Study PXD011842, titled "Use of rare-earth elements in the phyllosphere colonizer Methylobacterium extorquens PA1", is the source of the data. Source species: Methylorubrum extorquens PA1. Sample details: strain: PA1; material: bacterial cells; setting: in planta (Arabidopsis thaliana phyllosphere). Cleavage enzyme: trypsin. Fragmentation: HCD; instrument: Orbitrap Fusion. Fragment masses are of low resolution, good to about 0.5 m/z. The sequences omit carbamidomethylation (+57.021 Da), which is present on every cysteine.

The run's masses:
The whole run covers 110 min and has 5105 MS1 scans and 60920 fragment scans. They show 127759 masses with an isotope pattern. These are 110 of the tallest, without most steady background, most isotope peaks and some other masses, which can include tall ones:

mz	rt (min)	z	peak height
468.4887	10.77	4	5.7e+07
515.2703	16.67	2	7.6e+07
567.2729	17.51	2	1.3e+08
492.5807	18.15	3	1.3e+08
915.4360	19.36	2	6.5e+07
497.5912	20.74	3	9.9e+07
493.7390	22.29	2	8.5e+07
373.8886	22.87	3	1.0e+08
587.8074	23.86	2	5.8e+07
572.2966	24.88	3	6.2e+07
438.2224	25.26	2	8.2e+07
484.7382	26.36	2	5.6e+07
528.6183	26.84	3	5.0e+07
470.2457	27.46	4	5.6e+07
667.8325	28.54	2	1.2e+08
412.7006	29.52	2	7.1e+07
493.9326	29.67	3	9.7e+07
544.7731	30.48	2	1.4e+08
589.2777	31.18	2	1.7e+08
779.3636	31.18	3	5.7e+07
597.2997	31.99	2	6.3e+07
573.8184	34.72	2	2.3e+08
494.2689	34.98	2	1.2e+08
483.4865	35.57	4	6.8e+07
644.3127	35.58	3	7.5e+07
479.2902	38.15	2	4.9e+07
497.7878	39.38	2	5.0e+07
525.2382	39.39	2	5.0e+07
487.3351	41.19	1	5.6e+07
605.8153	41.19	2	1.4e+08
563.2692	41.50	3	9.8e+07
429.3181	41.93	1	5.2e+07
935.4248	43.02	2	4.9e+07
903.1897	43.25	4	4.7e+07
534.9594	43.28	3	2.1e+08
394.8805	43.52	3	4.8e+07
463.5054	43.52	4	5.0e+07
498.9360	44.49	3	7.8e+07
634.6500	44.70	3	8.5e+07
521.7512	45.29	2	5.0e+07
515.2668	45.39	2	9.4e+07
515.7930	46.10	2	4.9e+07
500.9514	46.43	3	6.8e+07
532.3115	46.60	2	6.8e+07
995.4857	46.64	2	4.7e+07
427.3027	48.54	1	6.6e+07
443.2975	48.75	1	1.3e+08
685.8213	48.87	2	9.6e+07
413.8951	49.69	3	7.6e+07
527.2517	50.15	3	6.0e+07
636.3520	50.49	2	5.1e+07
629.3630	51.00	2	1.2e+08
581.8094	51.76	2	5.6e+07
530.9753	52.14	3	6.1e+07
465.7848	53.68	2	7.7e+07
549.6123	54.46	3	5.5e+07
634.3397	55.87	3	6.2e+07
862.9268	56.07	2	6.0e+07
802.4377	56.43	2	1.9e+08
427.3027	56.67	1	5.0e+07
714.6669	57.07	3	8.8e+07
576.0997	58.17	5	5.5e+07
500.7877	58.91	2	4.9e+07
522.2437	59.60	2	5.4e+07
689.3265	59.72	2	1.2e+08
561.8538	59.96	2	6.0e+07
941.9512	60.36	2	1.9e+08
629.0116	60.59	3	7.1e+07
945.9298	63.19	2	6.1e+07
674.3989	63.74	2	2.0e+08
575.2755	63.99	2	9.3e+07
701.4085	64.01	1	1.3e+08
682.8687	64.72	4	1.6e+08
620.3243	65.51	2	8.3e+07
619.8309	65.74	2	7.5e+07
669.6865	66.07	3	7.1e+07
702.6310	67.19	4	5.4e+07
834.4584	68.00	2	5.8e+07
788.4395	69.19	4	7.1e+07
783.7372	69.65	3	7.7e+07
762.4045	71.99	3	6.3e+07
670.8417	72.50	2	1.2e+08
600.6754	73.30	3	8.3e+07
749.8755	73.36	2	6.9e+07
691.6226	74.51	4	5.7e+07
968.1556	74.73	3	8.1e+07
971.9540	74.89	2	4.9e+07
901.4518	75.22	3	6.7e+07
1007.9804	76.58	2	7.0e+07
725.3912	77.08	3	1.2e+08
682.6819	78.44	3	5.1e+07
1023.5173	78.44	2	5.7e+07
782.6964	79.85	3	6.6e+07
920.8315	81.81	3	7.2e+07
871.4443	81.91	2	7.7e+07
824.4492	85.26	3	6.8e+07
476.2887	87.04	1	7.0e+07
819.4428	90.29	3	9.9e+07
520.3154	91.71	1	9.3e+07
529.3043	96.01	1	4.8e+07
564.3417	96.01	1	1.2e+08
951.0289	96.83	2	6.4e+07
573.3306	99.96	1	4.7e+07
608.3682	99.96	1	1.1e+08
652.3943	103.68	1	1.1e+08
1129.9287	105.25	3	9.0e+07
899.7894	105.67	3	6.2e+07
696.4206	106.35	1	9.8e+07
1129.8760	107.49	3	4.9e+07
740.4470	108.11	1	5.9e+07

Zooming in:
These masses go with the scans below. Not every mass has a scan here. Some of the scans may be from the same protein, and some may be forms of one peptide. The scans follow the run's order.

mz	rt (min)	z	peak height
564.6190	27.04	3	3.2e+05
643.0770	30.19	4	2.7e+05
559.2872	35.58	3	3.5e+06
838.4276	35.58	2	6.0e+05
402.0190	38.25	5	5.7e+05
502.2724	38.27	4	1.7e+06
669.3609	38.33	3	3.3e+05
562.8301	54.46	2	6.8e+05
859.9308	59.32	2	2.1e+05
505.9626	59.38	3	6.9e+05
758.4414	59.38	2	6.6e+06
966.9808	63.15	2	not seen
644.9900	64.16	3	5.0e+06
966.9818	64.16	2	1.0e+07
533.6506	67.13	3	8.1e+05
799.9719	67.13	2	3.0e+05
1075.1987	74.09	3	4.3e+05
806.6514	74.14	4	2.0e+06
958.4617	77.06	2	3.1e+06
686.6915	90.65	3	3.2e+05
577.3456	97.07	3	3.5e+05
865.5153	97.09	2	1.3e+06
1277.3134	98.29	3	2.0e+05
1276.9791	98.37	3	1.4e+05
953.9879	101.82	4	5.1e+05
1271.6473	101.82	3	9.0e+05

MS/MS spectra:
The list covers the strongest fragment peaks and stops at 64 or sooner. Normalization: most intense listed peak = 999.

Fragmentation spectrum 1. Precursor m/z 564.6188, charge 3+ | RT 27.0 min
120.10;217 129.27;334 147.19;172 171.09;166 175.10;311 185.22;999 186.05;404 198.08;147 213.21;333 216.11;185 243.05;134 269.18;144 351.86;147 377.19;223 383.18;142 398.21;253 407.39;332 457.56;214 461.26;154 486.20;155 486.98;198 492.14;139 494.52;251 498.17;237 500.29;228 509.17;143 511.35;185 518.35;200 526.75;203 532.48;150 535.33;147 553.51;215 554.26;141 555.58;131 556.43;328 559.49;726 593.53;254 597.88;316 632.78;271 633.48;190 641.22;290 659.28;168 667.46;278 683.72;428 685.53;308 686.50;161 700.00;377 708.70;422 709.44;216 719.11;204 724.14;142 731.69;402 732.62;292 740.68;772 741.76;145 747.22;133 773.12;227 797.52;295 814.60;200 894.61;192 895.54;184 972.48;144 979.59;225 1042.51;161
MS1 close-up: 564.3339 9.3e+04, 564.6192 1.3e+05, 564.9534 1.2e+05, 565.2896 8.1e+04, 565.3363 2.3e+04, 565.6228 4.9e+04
Best hit: VINTASAHSM[+15.9949]VASPYK
Posterior probability: 0.98
Other candidates: none in contention
Protein: 3-hydroxybutyrate dehydrogenase (BK022_13115, A0A1S1P4Y2, Methylorubrum extorquens)
Peak identities: y1-H2O at 129.27 | y1 at 147.19 | a2 at 185.22 | b2 at 213.21 | b8^2+ at 398.21 | y3 at 407.39 | y4 at 494.52 | y9^2+ at 518.35 | b11-H2O^2+ at 555.58 | y12^2+ at 632.78 | y13^2+ at 683.72 | y14^2+ at 740.68

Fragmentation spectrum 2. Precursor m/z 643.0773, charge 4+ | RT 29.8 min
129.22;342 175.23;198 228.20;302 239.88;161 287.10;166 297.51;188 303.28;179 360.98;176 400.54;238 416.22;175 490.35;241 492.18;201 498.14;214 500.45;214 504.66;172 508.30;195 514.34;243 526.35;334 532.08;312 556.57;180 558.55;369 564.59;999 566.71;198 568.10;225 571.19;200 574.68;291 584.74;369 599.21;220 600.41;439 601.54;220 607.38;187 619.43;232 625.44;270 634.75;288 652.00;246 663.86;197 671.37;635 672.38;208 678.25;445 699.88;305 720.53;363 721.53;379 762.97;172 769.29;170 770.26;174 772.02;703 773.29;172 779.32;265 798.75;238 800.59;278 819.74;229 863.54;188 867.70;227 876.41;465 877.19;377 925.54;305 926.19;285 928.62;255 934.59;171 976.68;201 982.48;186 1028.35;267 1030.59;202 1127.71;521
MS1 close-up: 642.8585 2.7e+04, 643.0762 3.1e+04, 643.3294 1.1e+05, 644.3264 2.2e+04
Best hit: RLNSAGAEQVTGKEPPGGVTSSNSPK as its M+1 isotope
Posterior probability: 0.30
Other candidates: NEATALAEARKAAHASASALAEEMR (0.10)
More than one peptide fits the precursor and some of the fragments.
Protein: Cell envelope biogenesis protein TolA (KEC54_10485, A0A1P8QVN2, Methylorubrum extorquens), if the peptide is right
Peak identities under the best match: a1 or y1-H2O at 129.22 | y7^2+ at 360.98 | b8^2+ at 400.54 | y5 at 532.08 | b11^2+ or y12^2+ at 564.59 | y6 at 619.43 | y7 at 720.53 | y15^2+ or b14^2+ at 721.53 | b15^2+ at 770.26 | y16^2+ at 772.02 | y8 at 819.74 | y9 at 876.41 | y11 at 1030.59 | y12 or b11 at 1127.71

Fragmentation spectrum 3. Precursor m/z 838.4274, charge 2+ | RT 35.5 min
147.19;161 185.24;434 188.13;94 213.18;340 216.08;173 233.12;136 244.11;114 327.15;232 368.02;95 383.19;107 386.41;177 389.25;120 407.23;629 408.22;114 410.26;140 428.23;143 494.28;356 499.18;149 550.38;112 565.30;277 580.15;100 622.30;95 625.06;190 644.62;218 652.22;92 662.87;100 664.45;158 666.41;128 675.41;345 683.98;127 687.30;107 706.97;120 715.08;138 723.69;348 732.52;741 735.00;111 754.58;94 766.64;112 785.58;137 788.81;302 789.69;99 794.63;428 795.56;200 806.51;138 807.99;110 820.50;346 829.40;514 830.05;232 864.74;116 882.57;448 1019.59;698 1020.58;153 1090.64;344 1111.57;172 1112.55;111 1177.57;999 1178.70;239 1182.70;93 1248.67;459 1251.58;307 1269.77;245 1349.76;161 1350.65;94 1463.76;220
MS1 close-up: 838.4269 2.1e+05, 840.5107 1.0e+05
Against scan 1, the neutral mass is about 15.99 Da lighter. The peaks in common include scan 1's b2, y1, y3 and y4. Shifted by that mass, divided by the ion's charge: that scan's y12^2+ to 625.06, y13^2+ to 675.41, y14^2+ to 732.52.
Best hit: VINTASAHSMVASPYK
Posterior probability: 0.99
Other candidates: none in contention
Protein: 3-hydroxybutyrate dehydrogenase (BK022_13115, A0A1S1P4Y2, Methylorubrum extorquens)
Peak identities: y1 at 147.19 | a2 at 185.24 | b2 at 213.18 | b3 at 327.15 | y3-H2O at 389.25 | y3 at 407.23 | y3 iso1 at 408.22 | b4-H2O at 410.26 | b4 at 428.23 | y4 at 494.28 | b5 at 499.18 | y5 at 565.30 | y12^2+ at 625.06 | y6 at 664.45 | y13^2+ at 675.41 | b14^2+ at 683.98 | y14^2+ at 732.52 | y15^2+ at 788.81 | b8 at 794.63 | p-H2O^2+ at 829.40 | y8 at 882.57 | y9 at 1019.59 | y9 iso1 at 1020.58 | y10 at 1090.64 | b11 at 1111.57 | b11 iso1 at 1112.55 | y11 at 1177.57 | y11 iso1 at 1178.70 | b12 at 1182.70 | y12 at 1248.67 | b13-H2O at 1251.58 | b13 at 1269.77 | y13 at 1349.76 | y13 iso1 at 1350.65 | y14 at 1463.76

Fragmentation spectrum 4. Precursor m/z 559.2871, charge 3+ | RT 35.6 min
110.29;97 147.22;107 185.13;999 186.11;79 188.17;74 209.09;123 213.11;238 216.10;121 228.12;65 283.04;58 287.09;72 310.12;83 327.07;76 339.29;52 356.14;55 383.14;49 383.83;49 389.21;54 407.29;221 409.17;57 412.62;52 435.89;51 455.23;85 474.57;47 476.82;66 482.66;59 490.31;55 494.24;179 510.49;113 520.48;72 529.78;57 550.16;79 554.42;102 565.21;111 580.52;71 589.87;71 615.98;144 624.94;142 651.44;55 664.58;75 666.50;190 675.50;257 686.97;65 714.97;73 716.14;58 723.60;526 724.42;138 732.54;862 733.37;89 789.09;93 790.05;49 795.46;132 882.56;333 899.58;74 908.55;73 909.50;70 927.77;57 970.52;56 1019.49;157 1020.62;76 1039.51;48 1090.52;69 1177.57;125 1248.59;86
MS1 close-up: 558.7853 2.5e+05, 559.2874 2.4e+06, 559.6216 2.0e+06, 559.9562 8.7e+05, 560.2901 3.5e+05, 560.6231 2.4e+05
The same neutral mass as scan 3, in a different charge state and at about the same time. The peaks in common include scan 3's y9, y10, y11, y12, y12^2+, y13^2+, y14^2+ and y15^2+.
Best hit: VINTASAHSMVASPYK
Posterior probability: 0.99
Other candidates: none in contention
Protein: 3-hydroxybutyrate dehydrogenase (BK022_13115, A0A1S1P4Y2, Methylorubrum extorquens)
Peak identities: y1 at 147.22 | a2 at 185.13 | b2 at 213.11 | y2 at 310.12 | b3 at 327.07 | y3 at 407.29 | y4 at 494.24 | y9^2+ at 510.49 | y5 at 565.21 | y12-H2O^2+ at 615.98 | y12^2+ at 624.94 | y13-H2O^2+ at 666.50 | y13^2+ at 675.50 | y14-H2O^2+ at 723.60 | y14^2+ at 732.54 | y15^2+ at 789.09 | y7 at 795.46 | y8 at 882.56 | y9 at 1019.49 | y9 iso1 at 1020.62 | y10 at 1090.52 | y11 at 1177.57 | y12 at 1248.59

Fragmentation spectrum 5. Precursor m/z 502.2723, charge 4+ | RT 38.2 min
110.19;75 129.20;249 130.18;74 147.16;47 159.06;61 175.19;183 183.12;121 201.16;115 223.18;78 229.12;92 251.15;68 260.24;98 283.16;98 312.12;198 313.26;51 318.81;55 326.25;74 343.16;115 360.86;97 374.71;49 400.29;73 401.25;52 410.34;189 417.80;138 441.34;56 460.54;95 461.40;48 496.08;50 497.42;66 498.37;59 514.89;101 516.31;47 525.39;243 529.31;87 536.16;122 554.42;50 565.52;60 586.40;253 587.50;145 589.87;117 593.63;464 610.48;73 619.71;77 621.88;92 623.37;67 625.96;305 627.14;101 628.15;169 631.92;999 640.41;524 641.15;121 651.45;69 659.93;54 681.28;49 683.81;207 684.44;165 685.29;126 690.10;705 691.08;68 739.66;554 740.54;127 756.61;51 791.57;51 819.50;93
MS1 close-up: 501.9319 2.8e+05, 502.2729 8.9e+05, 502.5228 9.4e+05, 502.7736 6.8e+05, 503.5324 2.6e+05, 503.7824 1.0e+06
Best hit: LDGDKVVTEERIPLEHR
Posterior probability: 0.99
Other candidates: none in contention
Protein: PQQ-dependent aldose sugar dehydrogenase (Asd), signal peptide (yliI, A0A1P8QND1, Methylorubrum extorquens)
Peak identities: imm(H) at 110.19 | y1 at 175.19 | a2 or b4^2+ at 201.16 | b2 at 229.12 | y2 at 312.12 | y5^2+ at 326.25 | y3 at 441.34 | y11^3+ or y7^2+ at 460.54 | y8^2+ at 525.39 | b5 at 529.31 | y13^3+ or y4-H2O at 536.16 | y4 at 554.42 | y9^2+ at 589.87 | y15^3+ at 593.63 | b11^2+ at 621.88 | b6 at 628.15 | y16^3+ at 631.92 | y10^2+ at 640.41 | y5 at 651.45 | y11^2+ at 690.10 | y12^2+ at 739.66

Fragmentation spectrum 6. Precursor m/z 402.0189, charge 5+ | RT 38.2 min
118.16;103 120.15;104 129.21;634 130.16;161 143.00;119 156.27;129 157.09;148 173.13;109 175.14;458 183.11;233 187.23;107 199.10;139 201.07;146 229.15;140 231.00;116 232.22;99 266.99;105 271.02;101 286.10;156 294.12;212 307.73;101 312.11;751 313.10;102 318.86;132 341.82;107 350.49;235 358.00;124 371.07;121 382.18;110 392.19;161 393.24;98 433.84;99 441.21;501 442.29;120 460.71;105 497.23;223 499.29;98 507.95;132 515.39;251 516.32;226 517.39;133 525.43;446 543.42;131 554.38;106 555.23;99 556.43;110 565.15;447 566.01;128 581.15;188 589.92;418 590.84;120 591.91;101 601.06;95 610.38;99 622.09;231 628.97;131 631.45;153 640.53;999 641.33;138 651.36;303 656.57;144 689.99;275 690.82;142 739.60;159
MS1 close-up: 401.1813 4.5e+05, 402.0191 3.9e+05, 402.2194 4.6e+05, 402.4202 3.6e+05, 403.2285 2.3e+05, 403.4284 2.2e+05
Same neutral mass as scan 5, in a different charge state and at about the same time. Shared peaks include that scan's y3, y4, y5, y8^2+, y9^2+, y10^2+, y11^2+ and y12^2+.
Best hit: LDGDKVVTEERIPLEHR
Posterior probability: 0.99
Other candidates: none in contention
Protein: PQQ-dependent aldose sugar dehydrogenase (Asd), signal peptide (yliI, A0A1P8QND1, Methylorubrum extorquens)
Peak identities: y1 at 175.14 | b2 at 229.15 | b3 at 286.10 | y2-H2O at 294.12 | y2 at 312.11 | y3 at 441.21 | y3 iso1 at 442.29 | y8^2+ at 525.43 | y4 at 554.38 | y9^2+ at 589.92 | b11^2+ at 622.09 | y10^2+ at 640.53 | y5 at 651.36 | y11^2+ at 689.99 | y12^2+ at 739.60

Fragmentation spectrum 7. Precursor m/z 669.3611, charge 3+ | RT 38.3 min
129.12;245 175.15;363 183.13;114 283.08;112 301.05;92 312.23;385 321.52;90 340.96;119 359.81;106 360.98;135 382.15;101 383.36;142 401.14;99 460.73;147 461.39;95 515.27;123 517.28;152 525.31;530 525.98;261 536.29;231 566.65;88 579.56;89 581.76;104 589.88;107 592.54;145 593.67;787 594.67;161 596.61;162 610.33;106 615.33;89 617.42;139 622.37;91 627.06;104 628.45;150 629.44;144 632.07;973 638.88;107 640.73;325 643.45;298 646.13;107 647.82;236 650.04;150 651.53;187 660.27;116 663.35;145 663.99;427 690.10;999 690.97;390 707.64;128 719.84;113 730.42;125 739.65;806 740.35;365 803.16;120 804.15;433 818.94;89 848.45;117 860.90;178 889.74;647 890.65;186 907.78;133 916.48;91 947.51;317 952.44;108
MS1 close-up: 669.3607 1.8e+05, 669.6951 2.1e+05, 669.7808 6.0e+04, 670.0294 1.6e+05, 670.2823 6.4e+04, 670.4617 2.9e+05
The same neutral mass as scan 5, in a different charge state and at about the same time. Recurring here: scan 5's y2, y5, y8^2+, y9^2+, y10^2+, y11^2+, y12^2+ and y15^3+.
Best hit: LDGDKVVTEERIPLEHR
Posterior probability: 0.99
Other candidates: none in contention
Protein: PQQ-dependent aldose sugar dehydrogenase (Asd), signal peptide (yliI, A0A1P8QND1, Methylorubrum extorquens)
Peak identities: y1 at 175.15 | y2 at 312.23 | b4 at 401.14 | y8^2+ at 525.31 | y4-H2O or y13^3+ at 536.29 | y9^2+ at 589.88 | y15^3+ at 593.67 | b6-H2O at 610.33 | b6 at 628.45 | y10^2+ at 640.73 | y5 at 651.53 | y11^2+ at 690.10 | y12^2+ at 739.65 | y14^2+ at 860.90 | y15^2+ at 889.74 | b16^2+ at 916.48

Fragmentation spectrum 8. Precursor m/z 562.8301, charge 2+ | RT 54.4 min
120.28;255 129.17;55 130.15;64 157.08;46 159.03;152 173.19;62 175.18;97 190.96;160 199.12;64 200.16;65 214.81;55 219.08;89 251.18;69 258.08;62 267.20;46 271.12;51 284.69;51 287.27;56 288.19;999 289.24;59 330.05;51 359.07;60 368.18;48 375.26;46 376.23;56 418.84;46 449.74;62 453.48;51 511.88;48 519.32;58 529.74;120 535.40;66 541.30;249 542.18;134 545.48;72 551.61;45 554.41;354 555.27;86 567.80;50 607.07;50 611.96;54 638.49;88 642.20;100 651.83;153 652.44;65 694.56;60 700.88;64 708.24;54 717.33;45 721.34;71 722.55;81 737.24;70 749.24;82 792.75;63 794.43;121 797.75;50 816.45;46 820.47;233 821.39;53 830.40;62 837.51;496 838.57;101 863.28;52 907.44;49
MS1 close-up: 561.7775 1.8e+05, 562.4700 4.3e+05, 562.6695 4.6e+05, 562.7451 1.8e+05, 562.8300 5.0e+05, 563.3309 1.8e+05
Best hit: not identified

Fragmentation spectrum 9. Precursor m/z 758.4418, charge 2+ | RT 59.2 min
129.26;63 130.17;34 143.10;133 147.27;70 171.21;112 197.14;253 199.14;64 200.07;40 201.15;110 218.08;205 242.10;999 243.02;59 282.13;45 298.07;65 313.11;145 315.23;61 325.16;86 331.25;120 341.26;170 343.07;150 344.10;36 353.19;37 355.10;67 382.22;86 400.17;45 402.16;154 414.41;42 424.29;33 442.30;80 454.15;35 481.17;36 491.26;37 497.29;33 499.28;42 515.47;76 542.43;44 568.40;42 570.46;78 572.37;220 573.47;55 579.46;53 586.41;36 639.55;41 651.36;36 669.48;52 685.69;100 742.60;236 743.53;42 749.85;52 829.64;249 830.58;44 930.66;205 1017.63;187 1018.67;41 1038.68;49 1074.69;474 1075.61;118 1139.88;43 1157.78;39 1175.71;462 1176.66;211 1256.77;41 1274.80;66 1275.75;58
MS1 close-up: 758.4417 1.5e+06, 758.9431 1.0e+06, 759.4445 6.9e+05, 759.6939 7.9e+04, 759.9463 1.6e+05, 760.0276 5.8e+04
Best hit: AAVVTGSTSGIGLAIAK
Posterior probability: 0.99
Other candidates: none in contention
Protein: 3-hydroxybutyrate dehydrogenase (BK022_13115, A0A1S1P4Y2, Methylorubrum extorquens)
Peak identities: b2 at 143.10 | y1 at 147.27 | y2-NH3 at 201.15 | y2 at 218.08 | b3 at 242.10 | a4 or y3-H2O at 313.11 | y3 at 331.25 | b4 at 341.26 | y4 at 402.16 | a5 at 414.41 | b5-H2O at 424.29 | b5 at 442.30 | y5-H2O at 497.29 | b6 at 499.28 | y5 at 515.47 | b7-H2O at 568.40 | y6 at 572.37 | y6 iso1 at 573.47 | b7 at 586.41 | b8-H2O at 669.48 | y7 at 685.69 | y8 at 742.60 | y8 iso1 at 743.53 | y9 at 829.64 | y9 iso1 at 830.58 | y10 at 930.66 | y11 at 1017.63 | y11 iso1 at 1018.67 | y12 at 1074.69 | y12 iso1 at 1075.61 | y13 at 1175.71 | y13 iso1 at 1176.66 | y14-H2O at 1256.77 | y14 at 1274.80 | y14 iso1 at 1275.75

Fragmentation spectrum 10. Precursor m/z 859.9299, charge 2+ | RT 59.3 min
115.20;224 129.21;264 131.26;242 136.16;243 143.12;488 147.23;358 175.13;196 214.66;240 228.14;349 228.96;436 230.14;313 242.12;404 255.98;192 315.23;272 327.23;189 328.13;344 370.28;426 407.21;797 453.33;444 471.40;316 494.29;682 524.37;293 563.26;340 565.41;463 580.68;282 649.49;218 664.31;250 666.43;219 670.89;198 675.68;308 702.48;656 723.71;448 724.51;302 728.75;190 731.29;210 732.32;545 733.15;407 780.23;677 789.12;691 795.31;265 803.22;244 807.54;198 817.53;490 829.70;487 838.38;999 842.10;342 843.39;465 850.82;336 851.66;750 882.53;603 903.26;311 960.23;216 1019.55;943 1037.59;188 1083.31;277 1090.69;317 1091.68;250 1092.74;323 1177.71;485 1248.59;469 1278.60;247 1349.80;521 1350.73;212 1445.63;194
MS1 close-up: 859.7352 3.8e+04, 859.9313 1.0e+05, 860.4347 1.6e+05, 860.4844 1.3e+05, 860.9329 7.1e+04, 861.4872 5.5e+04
Against scan 3, this peptide measures about 43.00 Da heavier. The peaks in common include that scan's y9, y10, y11, y12, y13, y13^2+, y14^2+ and y15^2+. Moved by the same mass: that scan's b3 to 370.28, b4 to 471.40.
Best hit: [+43.0058]-VINTASAHSMVASPYK
Posterior probability: 0.90
Other candidates: none in contention
Protein: 3-hydroxybutyrate dehydrogenase (BK022_13115, A0A1S1P4Y2, Methylorubrum extorquens)
Peak identities: a1 at 115.20 | y1-H2O at 129.21 | imm(Y) at 136.16 | b1 at 143.12 | y1 at 147.23 | a2 at 228.14 | b3 at 370.28 | y3 at 407.21 | b4-H2O at 453.33 | b4 at 471.40 | y4 at 494.29 | b5-H2O at 524.37 | y5 at 565.41 | y6 at 664.31 | y13-H2O^2+ at 666.43 | y13^2+ at 675.68 | y14^2+ at 732.32 | y15^2+ at 789.12 | y7 at 795.31 | p-H2O^2+ at 850.82 | y8 at 882.53 | y9 at 1019.55 | b10-H2O at 1037.59 | y10 at 1090.69 | y10 iso1 at 1091.68 | y11 at 1177.71 | y12 at 1248.59 | y13 at 1349.80 | y13 iso1 at 1350.73

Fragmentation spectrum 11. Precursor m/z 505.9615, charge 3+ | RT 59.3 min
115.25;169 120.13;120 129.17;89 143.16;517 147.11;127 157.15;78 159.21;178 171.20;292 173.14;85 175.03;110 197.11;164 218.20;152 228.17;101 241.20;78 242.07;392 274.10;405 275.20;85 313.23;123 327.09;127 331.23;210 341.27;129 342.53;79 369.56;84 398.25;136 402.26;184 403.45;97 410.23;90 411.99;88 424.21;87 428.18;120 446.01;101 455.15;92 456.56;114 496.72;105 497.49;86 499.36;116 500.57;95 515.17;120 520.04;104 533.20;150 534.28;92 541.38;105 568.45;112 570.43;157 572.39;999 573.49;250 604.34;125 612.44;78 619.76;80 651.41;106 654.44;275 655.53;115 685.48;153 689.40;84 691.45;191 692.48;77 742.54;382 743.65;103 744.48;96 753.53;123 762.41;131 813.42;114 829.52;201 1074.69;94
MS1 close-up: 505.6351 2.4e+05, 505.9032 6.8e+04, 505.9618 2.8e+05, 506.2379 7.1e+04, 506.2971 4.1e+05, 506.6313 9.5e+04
Same neutral mass as scan 9, in a different charge state and at about the same time. The peaks in common include scan 9's y2, y3, y4, y6, y7, y8, y9 and y12.
Best hit: AAVVTGSTSGIGLAIAK
Posterior probability: 0.99
Other candidates: none in contention
Protein: 3-hydroxybutyrate dehydrogenase (BK022_13115, A0A1S1P4Y2, Methylorubrum extorquens)
Peak identities: b2 at 143.16 | y1 at 147.11 | y3-H2O^2+ at 157.15 | y2 at 218.20 | b3 at 242.07 | y3-H2O or a4 at 313.23 | y3 at 331.23 | b4 at 341.27 | y4 at 402.26 | b6 at 499.36 | y6 at 572.39 | y6 iso1 at 573.49 | y7 at 685.48 | y8 at 742.54 | y8 iso1 at 743.65 | b10-H2O at 813.42 | y9 at 829.52 | y12 at 1074.69

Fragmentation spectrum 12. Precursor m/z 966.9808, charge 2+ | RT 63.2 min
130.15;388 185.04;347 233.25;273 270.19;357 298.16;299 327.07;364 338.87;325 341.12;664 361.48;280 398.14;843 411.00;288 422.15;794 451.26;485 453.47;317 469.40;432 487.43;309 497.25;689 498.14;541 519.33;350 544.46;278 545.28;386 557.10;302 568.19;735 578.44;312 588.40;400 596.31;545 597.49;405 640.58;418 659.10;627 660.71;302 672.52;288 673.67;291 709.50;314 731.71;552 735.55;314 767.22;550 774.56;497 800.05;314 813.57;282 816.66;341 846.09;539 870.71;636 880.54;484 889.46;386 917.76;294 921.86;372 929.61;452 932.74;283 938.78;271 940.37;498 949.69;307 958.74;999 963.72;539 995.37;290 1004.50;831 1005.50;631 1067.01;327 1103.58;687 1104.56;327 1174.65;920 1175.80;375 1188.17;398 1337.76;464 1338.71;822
Best hit: VGPDGAVYAVTEDDGQIVK
Posterior probability: 0.99
Other candidates: none in contention
Protein: PQQ-dependent aldose sugar dehydrogenase (Asd), signal peptide (yliI, A0A1P8QND1, Methylorubrum extorquens)
Peak identities: y4 at 487.43 | b6 at 497.25 | y5 at 544.46 | b7 at 596.31 | y7 at 774.56 | y18^2+ at 917.76 | b10 at 929.61 | y9 at 1004.50 | y9 iso1 at 1005.50 | y10 at 1103.58 | y10 iso1 at 1104.56 | y11 at 1174.65 | y11 iso1 at 1175.80 | y12 at 1337.76

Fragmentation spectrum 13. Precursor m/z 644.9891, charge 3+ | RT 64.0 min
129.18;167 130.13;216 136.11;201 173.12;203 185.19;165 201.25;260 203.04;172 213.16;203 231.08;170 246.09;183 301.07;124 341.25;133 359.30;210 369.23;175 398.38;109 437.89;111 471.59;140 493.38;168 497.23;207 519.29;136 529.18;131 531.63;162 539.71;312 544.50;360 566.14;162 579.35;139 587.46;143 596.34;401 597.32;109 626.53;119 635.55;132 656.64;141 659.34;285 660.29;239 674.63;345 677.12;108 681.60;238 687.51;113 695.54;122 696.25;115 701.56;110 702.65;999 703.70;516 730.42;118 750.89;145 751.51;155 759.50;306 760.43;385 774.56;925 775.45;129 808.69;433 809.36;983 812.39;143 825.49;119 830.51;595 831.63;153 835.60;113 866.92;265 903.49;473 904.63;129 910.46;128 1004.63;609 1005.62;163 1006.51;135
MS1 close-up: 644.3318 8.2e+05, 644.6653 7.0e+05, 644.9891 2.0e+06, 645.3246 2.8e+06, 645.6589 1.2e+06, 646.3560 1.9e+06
The same neutral mass as scan 12, at another charge. The peaks in common include that scan's b6, b7, y5, y7 and y9.
Best hit: VGPDGAVYAVTEDDGQIVK
Posterior probability: 0.99
Other candidates: none in contention
Protein: PQQ-dependent aldose sugar dehydrogenase (Asd), signal peptide (yliI, A0A1P8QND1, Methylorubrum extorquens)
Peak identities: a2 or y1-H2O at 129.18 | y1-NH3 at 130.13 | imm(Y) at 136.11 | y2 at 246.09 | y3-H2O or a4 at 341.25 | y3 at 359.30 | b4 at 369.23 | b6 at 497.23 | y5 at 544.50 | b7 at 596.34 | b7 iso1 at 597.32 | y6 at 659.34 | b14^2+ at 695.54 | b8 at 759.50 | y7 at 774.56 | y7 iso1 at 775.45 | b9 at 830.51 | b9 iso1 at 831.63 | b17-H2O^2+ at 835.60 | y8 at 903.49 | y8 iso1 at 904.63 | y9 at 1004.63 | y9 iso1 at 1005.62

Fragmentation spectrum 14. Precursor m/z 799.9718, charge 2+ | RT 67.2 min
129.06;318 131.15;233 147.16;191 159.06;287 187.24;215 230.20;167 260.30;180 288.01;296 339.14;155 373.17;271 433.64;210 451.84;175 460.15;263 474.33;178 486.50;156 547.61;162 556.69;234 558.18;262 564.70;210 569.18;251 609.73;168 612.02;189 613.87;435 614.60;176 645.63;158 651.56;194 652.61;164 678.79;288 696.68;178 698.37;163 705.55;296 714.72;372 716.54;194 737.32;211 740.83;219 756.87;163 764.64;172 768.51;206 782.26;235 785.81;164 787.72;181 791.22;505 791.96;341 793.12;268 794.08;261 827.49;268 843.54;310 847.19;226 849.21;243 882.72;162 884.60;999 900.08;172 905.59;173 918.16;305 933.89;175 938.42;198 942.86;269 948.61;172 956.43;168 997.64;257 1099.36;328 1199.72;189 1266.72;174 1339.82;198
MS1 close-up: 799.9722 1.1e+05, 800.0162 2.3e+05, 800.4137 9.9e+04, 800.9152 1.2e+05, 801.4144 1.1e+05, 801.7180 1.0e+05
Best hit: GLTKEQVIEEVLLK
Posterior probability: 0.98
Other candidates: none in contention
Protein: 3-hydroxybutyrate dehydrogenase (BK022_13115, A0A1S1P4Y2, Methylorubrum extorquens)
Peak identities: y1-H2O at 129.06 | y1 at 147.16 | y2 at 260.30 | y3 at 373.17 | b11^2+ at 613.87 | y12^2+ at 714.72 | p-H2O^2+ at 791.22 | p-NH3^2+ at 791.96 | y7 at 843.54 | y10 at 1199.72 | b12 at 1339.82

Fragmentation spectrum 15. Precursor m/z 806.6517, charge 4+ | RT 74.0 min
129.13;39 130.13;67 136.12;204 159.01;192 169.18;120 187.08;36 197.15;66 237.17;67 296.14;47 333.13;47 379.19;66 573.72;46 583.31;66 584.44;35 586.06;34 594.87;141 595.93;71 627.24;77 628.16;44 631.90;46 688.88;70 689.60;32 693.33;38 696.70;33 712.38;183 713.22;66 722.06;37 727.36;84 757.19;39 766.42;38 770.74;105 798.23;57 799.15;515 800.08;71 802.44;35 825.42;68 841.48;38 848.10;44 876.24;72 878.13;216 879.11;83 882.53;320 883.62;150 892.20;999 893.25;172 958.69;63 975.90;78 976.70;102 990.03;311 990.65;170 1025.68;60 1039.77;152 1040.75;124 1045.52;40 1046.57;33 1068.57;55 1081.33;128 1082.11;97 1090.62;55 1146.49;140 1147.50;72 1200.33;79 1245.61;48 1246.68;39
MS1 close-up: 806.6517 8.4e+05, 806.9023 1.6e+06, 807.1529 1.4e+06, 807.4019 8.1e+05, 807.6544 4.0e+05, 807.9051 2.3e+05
Best hit: GGDELNRPRPGLNYGWPVVTYGIEYSGEK
Posterior probability: 0.99
Other candidates: none in contention
Protein: PQQ-dependent aldose sugar dehydrogenase (Asd), signal peptide (yliI, A0A1P8QND1, Methylorubrum extorquens)
Peak identities: y1-H2O at 129.13 | y1-NH3 at 130.13 | imm(Y) at 136.12 | imm(W) at 159.01 | y3 at 333.13 | y5 at 583.31 | b12^2+ at 631.90 | b13^2+ at 688.88 | y6 at 712.38 | y6 iso1 at 713.22 | b20^3+ at 727.36 | b14^2+ at 770.74 | b15^2+ at 799.15 | y7 at 825.42 | y8 at 882.53 | y8 iso1 at 883.62 | b16^2+ at 892.20 | b18^2+ at 990.03 | b19^2+ at 1039.77 | y9 at 1045.52 | y9 iso1 at 1046.57 | b20-H2O^2+ at 1081.33 | y10 at 1146.49 | y10 iso1 at 1147.50 | b22^2+ at 1200.33

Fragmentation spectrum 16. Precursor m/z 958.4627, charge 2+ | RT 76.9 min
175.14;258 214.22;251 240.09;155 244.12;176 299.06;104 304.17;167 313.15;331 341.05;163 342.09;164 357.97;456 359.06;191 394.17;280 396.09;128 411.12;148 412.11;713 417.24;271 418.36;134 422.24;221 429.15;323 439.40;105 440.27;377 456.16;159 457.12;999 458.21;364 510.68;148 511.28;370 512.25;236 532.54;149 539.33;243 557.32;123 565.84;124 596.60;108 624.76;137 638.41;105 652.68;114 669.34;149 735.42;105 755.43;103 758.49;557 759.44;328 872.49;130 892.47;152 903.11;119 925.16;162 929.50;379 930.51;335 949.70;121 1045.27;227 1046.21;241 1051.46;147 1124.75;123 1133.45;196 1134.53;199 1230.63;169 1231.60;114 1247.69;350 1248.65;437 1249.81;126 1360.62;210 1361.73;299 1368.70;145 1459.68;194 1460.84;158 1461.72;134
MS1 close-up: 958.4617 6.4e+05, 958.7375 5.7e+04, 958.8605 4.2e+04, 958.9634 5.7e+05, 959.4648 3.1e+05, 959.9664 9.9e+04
Best hit: DGANVVLNGFGNPEDIER
Posterior probability: 0.99
Other candidates: none in contention
Protein: 3-hydroxybutyrate dehydrogenase (BK022_13115, A0A1S1P4Y2, Methylorubrum extorquens)
Peak identities: y1 at 175.14 | b3 at 244.12 | y2 at 304.17 | b4-NH3 at 341.05 | b4 at 357.97 | y3 at 417.24 | a5 at 429.15 | b5-H2O at 439.40 | b5-NH3 at 440.27 | b5 at 457.12 | b5 iso1 at 458.21 | b6-NH3 at 539.33 | b7 at 669.34 | a8 at 755.43 | y6 at 758.49 | y6 iso1 at 759.44 | y7 at 872.49 | y8 at 929.50 | p-H2O^2+ at 949.70 | y10 at 1133.45 | y11-NH3 at 1230.63 | y11-NH3 iso1 at 1231.60 | y11 at 1247.69 | y12 at 1360.62 | y13 at 1459.68 | y13 iso1 at 1460.84

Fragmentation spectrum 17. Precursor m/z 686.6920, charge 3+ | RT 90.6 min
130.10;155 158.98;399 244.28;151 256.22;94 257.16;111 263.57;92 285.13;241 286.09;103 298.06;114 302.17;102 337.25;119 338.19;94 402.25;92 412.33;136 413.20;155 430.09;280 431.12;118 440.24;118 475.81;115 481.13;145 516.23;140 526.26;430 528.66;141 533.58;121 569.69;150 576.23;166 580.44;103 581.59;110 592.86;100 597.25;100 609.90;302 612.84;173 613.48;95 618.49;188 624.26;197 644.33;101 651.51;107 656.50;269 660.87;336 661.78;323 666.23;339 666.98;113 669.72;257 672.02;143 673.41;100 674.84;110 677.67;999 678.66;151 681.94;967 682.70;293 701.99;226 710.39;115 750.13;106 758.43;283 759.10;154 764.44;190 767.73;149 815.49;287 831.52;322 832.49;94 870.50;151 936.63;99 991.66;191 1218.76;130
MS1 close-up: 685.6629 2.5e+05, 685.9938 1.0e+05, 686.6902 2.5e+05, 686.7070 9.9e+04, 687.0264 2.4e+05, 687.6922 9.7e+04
Best hit: WDQIIALNLCSAFHTLR
Posterior probability: 0.99
Other candidates: none in contention
Protein: 3-hydroxybutyrate dehydrogenase (BK022_13115, A0A1S1P4Y2, Methylorubrum extorquens)
Peak identities: imm(W) at 158.98 | b2 at 302.17 | y5^2+ at 337.25 | a3 at 402.25 | b3-NH3 at 413.20 | b3 at 430.09 | y4 at 526.26 | y10^2+ at 609.90 | b5 at 656.50 | y11^2+ at 666.23 | y5 at 673.41 | y12^2+ at 701.99 | b6-NH3 at 710.39 | y7 at 831.52 | y7 iso1 at 832.49 | y16^2+ or b8-H2O at 936.63 | y8 at 991.66 | y10 at 1218.76

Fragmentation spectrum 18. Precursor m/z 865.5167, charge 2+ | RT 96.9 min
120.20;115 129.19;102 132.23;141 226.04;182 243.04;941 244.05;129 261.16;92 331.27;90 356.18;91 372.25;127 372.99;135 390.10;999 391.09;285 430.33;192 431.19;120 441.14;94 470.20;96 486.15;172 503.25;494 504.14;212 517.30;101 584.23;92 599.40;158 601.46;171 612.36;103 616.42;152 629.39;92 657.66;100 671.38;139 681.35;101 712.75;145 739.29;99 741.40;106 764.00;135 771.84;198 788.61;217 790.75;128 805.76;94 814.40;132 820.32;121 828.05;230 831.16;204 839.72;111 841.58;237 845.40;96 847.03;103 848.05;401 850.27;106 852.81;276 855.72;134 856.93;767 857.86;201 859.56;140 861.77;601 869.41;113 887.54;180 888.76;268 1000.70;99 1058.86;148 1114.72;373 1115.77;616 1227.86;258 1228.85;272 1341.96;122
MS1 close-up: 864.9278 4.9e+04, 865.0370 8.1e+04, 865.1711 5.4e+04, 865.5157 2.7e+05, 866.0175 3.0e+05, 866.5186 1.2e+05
Best hit: NQFLIGGLVSTGIVALK
Posterior probability: 0.99
Other candidates: none in contention
Protein: PQQ-dependent aldose sugar dehydrogenase (Asd), signal peptide (yliI, A0A1P8QND1, Methylorubrum extorquens)
Peak identities: imm(F) at 120.20 | y1-H2O at 129.19 | b2-NH3 at 226.04 | b2 at 243.04 | y3 at 331.27 | b3-H2O at 372.25 | b3 at 390.10 | b3 iso1 at 391.09 | y4 at 430.33 | b4-NH3 at 486.15 | b4 at 503.25 | b4 iso1 at 504.14 | b5-NH3 at 599.40 | b5 at 616.42 | y8 at 788.61 | p-H2O^2+ at 856.93 | y9 at 887.54 | y10 at 1000.70 | y12 at 1114.72 | y13 at 1227.86

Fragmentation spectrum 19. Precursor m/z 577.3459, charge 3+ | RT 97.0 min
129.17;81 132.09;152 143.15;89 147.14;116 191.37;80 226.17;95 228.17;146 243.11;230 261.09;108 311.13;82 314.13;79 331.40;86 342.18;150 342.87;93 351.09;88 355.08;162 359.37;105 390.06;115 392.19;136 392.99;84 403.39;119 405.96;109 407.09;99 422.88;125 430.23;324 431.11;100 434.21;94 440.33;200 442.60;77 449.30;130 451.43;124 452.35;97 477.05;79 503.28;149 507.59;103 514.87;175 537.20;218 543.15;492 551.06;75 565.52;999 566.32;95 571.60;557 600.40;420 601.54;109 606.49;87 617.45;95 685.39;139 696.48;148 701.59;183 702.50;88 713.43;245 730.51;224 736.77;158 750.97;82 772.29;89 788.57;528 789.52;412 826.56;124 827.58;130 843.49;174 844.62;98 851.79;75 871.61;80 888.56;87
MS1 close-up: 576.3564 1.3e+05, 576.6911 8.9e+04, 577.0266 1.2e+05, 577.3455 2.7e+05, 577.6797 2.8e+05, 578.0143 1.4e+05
Same neutral mass as scan 18, at another charge and at about the same time. Recurring here: scan 18's b2, b3, b4, y3, y4 and y8.
Best hit: NQFLIGGLVSTGIVALK
Posterior probability: 0.99
Other candidates: none in contention
Protein: PQQ-dependent aldose sugar dehydrogenase (Asd), signal peptide (yliI, A0A1P8QND1, Methylorubrum extorquens)
Peak identities: y1 at 147.14 | b2 at 243.11 | y3-NH3 at 314.13 | y3 at 331.40 | b3 at 390.06 | y4 at 430.23 | y4 iso1 at 431.11 | b4 at 503.28 | y5 at 543.15 | b11^2+ at 565.52 | p-H2O^3+ at 571.60 | y6 at 600.40 | y6 iso1 at 601.54 | y7 at 701.59 | y7 iso1 at 702.50 | b7 at 730.51 | y8 at 788.57 | b8 at 843.49 | b8 iso1 at 844.62

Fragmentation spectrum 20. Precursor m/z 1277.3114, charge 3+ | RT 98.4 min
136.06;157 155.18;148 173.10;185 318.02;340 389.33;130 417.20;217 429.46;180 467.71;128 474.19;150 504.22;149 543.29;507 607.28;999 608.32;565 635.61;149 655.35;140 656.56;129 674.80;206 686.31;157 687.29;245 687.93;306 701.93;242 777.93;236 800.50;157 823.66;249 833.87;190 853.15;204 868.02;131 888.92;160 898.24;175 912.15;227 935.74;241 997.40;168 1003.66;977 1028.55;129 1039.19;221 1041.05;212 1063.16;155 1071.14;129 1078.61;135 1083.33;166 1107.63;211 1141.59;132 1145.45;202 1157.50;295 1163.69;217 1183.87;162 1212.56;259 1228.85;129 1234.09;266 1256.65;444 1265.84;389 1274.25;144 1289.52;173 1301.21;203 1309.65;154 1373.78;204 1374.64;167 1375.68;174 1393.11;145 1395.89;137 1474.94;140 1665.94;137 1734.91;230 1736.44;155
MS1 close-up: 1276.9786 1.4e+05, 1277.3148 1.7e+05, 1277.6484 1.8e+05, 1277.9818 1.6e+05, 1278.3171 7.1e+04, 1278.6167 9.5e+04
Best hit: TAALELATHGITVNCISPGYVWTPLVESQIPDTM[+15.9949]K as its M+1 isotope
Posterior probability: 0.75
Other candidates: none in contention
Protein: 3-hydroxybutyrate dehydrogenase (BK022_13115, A0A1S1P4Y2, Methylorubrum extorquens), if the peptide is right
Peak identities: imm(Y) at 136.06 | b2-H2O at 155.18 | b2 at 173.10 | y5 at 607.28 | b16^2+ at 833.87 | b17-H2O^2+ at 868.02 | y8 at 935.74 | y18^2+ at 1039.19 | b11 at 1078.61 | y10 at 1163.69 | b23^2+ at 1228.85 | y12 at 1373.78 | y12 iso1 at 1374.64 | y13 at 1474.94 | b16 at 1665.94 | b17-H2O at 1734.91

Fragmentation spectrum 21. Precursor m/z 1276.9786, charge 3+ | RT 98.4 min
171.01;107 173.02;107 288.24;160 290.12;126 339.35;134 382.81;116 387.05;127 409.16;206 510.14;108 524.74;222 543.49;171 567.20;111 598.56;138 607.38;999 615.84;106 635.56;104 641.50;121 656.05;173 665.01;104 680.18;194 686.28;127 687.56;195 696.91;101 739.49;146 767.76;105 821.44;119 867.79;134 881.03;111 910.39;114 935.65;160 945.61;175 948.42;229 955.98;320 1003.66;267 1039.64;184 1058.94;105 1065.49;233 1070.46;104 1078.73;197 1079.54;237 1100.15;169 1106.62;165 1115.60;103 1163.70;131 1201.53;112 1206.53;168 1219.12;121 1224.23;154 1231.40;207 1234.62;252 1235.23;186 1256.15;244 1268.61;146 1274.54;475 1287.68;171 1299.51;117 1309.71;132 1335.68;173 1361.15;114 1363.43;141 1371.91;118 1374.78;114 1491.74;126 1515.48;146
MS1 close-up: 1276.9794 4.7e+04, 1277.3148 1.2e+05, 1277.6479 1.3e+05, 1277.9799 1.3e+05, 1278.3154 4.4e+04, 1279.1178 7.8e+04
Best hit: TAALELATHGITVNCISPGYVWTPLVESQIPDTM[+15.9949]K
Posterior probability: 0.90
Other candidates: none in contention
Protein: 3-hydroxybutyrate dehydrogenase (BK022_13115, A0A1S1P4Y2, Methylorubrum extorquens)
Peak identities: b2 at 173.02 | y4 at 510.14 | y5 at 607.38 | y12^2+ at 687.56 | b14^2+ at 696.91 | y8 at 935.65 | b11 at 1078.73 | y10 at 1163.70 | y21^2+ at 1219.12 | b28^2+ at 1491.74

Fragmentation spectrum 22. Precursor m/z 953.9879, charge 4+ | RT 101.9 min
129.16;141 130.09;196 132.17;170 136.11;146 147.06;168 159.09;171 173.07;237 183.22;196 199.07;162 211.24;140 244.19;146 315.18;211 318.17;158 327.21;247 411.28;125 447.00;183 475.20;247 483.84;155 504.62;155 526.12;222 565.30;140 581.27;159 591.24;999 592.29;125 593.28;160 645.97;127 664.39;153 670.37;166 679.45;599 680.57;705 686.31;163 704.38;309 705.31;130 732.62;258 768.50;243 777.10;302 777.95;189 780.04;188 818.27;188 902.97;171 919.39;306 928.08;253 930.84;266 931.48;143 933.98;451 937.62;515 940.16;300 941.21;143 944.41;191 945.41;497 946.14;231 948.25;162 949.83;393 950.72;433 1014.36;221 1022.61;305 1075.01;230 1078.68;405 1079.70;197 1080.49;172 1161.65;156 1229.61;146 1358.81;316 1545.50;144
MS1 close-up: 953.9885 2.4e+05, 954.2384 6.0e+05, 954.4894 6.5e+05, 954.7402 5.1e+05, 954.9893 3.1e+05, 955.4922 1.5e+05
Compared with scan 21, this peptide measures about 15.99 Da lighter. Shared peaks include scan 21's b2 and b11. Moved by the same mass, divided by the ion's charge: that scan's y5 to 591.24, y8 to 919.39, y12^2+ to 679.45.
Best hit: TAALELATHGITVNCISPGYVWTPLVESQIPDTMK
Posterior probability: 0.90
Other candidates: none in contention
Protein: 3-hydroxybutyrate dehydrogenase (BK022_13115, A0A1S1P4Y2, Methylorubrum extorquens)
Peak identities: y1-H2O at 129.16 | y1-NH3 at 130.09 | imm(Y) at 136.11 | y1 at 147.06 | imm(W) at 159.09 | b2 at 173.07 | b3 at 244.19 | b6-H2O at 581.27 | y5 at 591.24 | y5 iso1 at 592.29 | b7 at 670.37 | y12^2+ at 679.45 | y6-H2O at 686.31 | y6 at 704.38 | y6 iso1 at 705.31 | b15^2+ at 777.10 | y8 at 919.39 | p-H2O^4+ at 949.83 | y19^2+ at 1075.01 | b11 at 1078.68 | b11 iso1 at 1079.70 | b12-H2O at 1161.65

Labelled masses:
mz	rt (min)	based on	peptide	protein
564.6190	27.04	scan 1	VINTASAHSM[+15.9949]VASPYK	3-hydroxybutyrate dehydrogenase (A0A1S1P4Y2)
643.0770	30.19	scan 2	RLNSAGAEQVTGKEPPGGVTSSNSPK as its M+1 isotope (only a guess)	Cell envelope biogenesis protein TolA (A0A1P8QVN2), if the peptide is right
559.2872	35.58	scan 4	VINTASAHSMVASPYK	3-hydroxybutyrate dehydrogenase (A0A1S1P4Y2)
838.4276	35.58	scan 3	VINTASAHSMVASPYK	3-hydroxybutyrate dehydrogenase (A0A1S1P4Y2)
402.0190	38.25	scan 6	LDGDKVVTEERIPLEHR	yliI
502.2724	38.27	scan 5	LDGDKVVTEERIPLEHR	yliI
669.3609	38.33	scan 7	LDGDKVVTEERIPLEHR	yliI
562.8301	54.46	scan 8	unknown	-
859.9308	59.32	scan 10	[+43.0058]-VINTASAHSMVASPYK	3-hydroxybutyrate dehydrogenase (A0A1S1P4Y2)
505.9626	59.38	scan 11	AAVVTGSTSGIGLAIAK	3-hydroxybutyrate dehydrogenase (A0A1S1P4Y2)
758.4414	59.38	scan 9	AAVVTGSTSGIGLAIAK	3-hydroxybutyrate dehydrogenase (A0A1S1P4Y2)
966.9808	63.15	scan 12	VGPDGAVYAVTEDDGQIVK	yliI
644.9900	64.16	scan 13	VGPDGAVYAVTEDDGQIVK	yliI
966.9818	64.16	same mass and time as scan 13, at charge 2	VGPDGAVYAVTEDDGQIVK	yliI
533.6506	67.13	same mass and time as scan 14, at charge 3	GLTKEQVIEEVLLK	3-hydroxybutyrate dehydrogenase (A0A1S1P4Y2)
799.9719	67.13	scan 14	GLTKEQVIEEVLLK	3-hydroxybutyrate dehydrogenase (A0A1S1P4Y2)
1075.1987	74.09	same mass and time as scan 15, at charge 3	GGDELNRPRPGLNYGWPVVTYGIEYSGEK	yliI
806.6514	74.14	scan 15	GGDELNRPRPGLNYGWPVVTYGIEYSGEK	yliI
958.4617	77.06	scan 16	DGANVVLNGFGNPEDIER	3-hydroxybutyrate dehydrogenase (A0A1S1P4Y2)
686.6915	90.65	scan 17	WDQIIALNLCSAFHTLR	3-hydroxybutyrate dehydrogenase (A0A1S1P4Y2)
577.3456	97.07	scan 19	NQFLIGGLVSTGIVALK	yliI
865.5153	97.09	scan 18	NQFLIGGLVSTGIVALK	yliI
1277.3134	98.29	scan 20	TAALELATHGITVNCISPGYVWTPLVESQIPDTM[+15.9949]K as its M+1 isotope (uncertain)	3-hydroxybutyrate dehydrogenase (A0A1S1P4Y2), if the peptide is right
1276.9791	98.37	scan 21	TAALELATHGITVNCISPGYVWTPLVESQIPDTM[+15.9949]K	3-hydroxybutyrate dehydrogenase (A0A1S1P4Y2)
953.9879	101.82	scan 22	TAALELATHGITVNCISPGYVWTPLVESQIPDTMK	3-hydroxybutyrate dehydrogenase (A0A1S1P4Y2)
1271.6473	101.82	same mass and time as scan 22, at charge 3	TAALELATHGITVNCISPGYVWTPLVESQIPDTMK	3-hydroxybutyrate dehydrogenase (A0A1S1P4Y2)

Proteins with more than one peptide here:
- Scans 1, 3, 4, 9, 10, 11, 14, 16, 17, 21 and 22: 6 peptides of 3-hydroxybutyrate dehydrogenase (BK022_13115, A0A1S1P4Y2, Methylorubrum extorquens). These scans cover residues 7-23, 28-45, 108-124, 138-153, 169-203 and 206-219 of its 261 residues. Scan 20 may belong here too.
- Scans 5, 6, 7, 12, 13, 15, 18 and 19: 4 peptides of PQQ-dependent aldose sugar dehydrogenase (Asd), signal peptide (yliI, A0A1P8QND1, Methylorubrum extorquens). These scans cover residues 296-324, 364-397 and 403-421 of its 428 residues.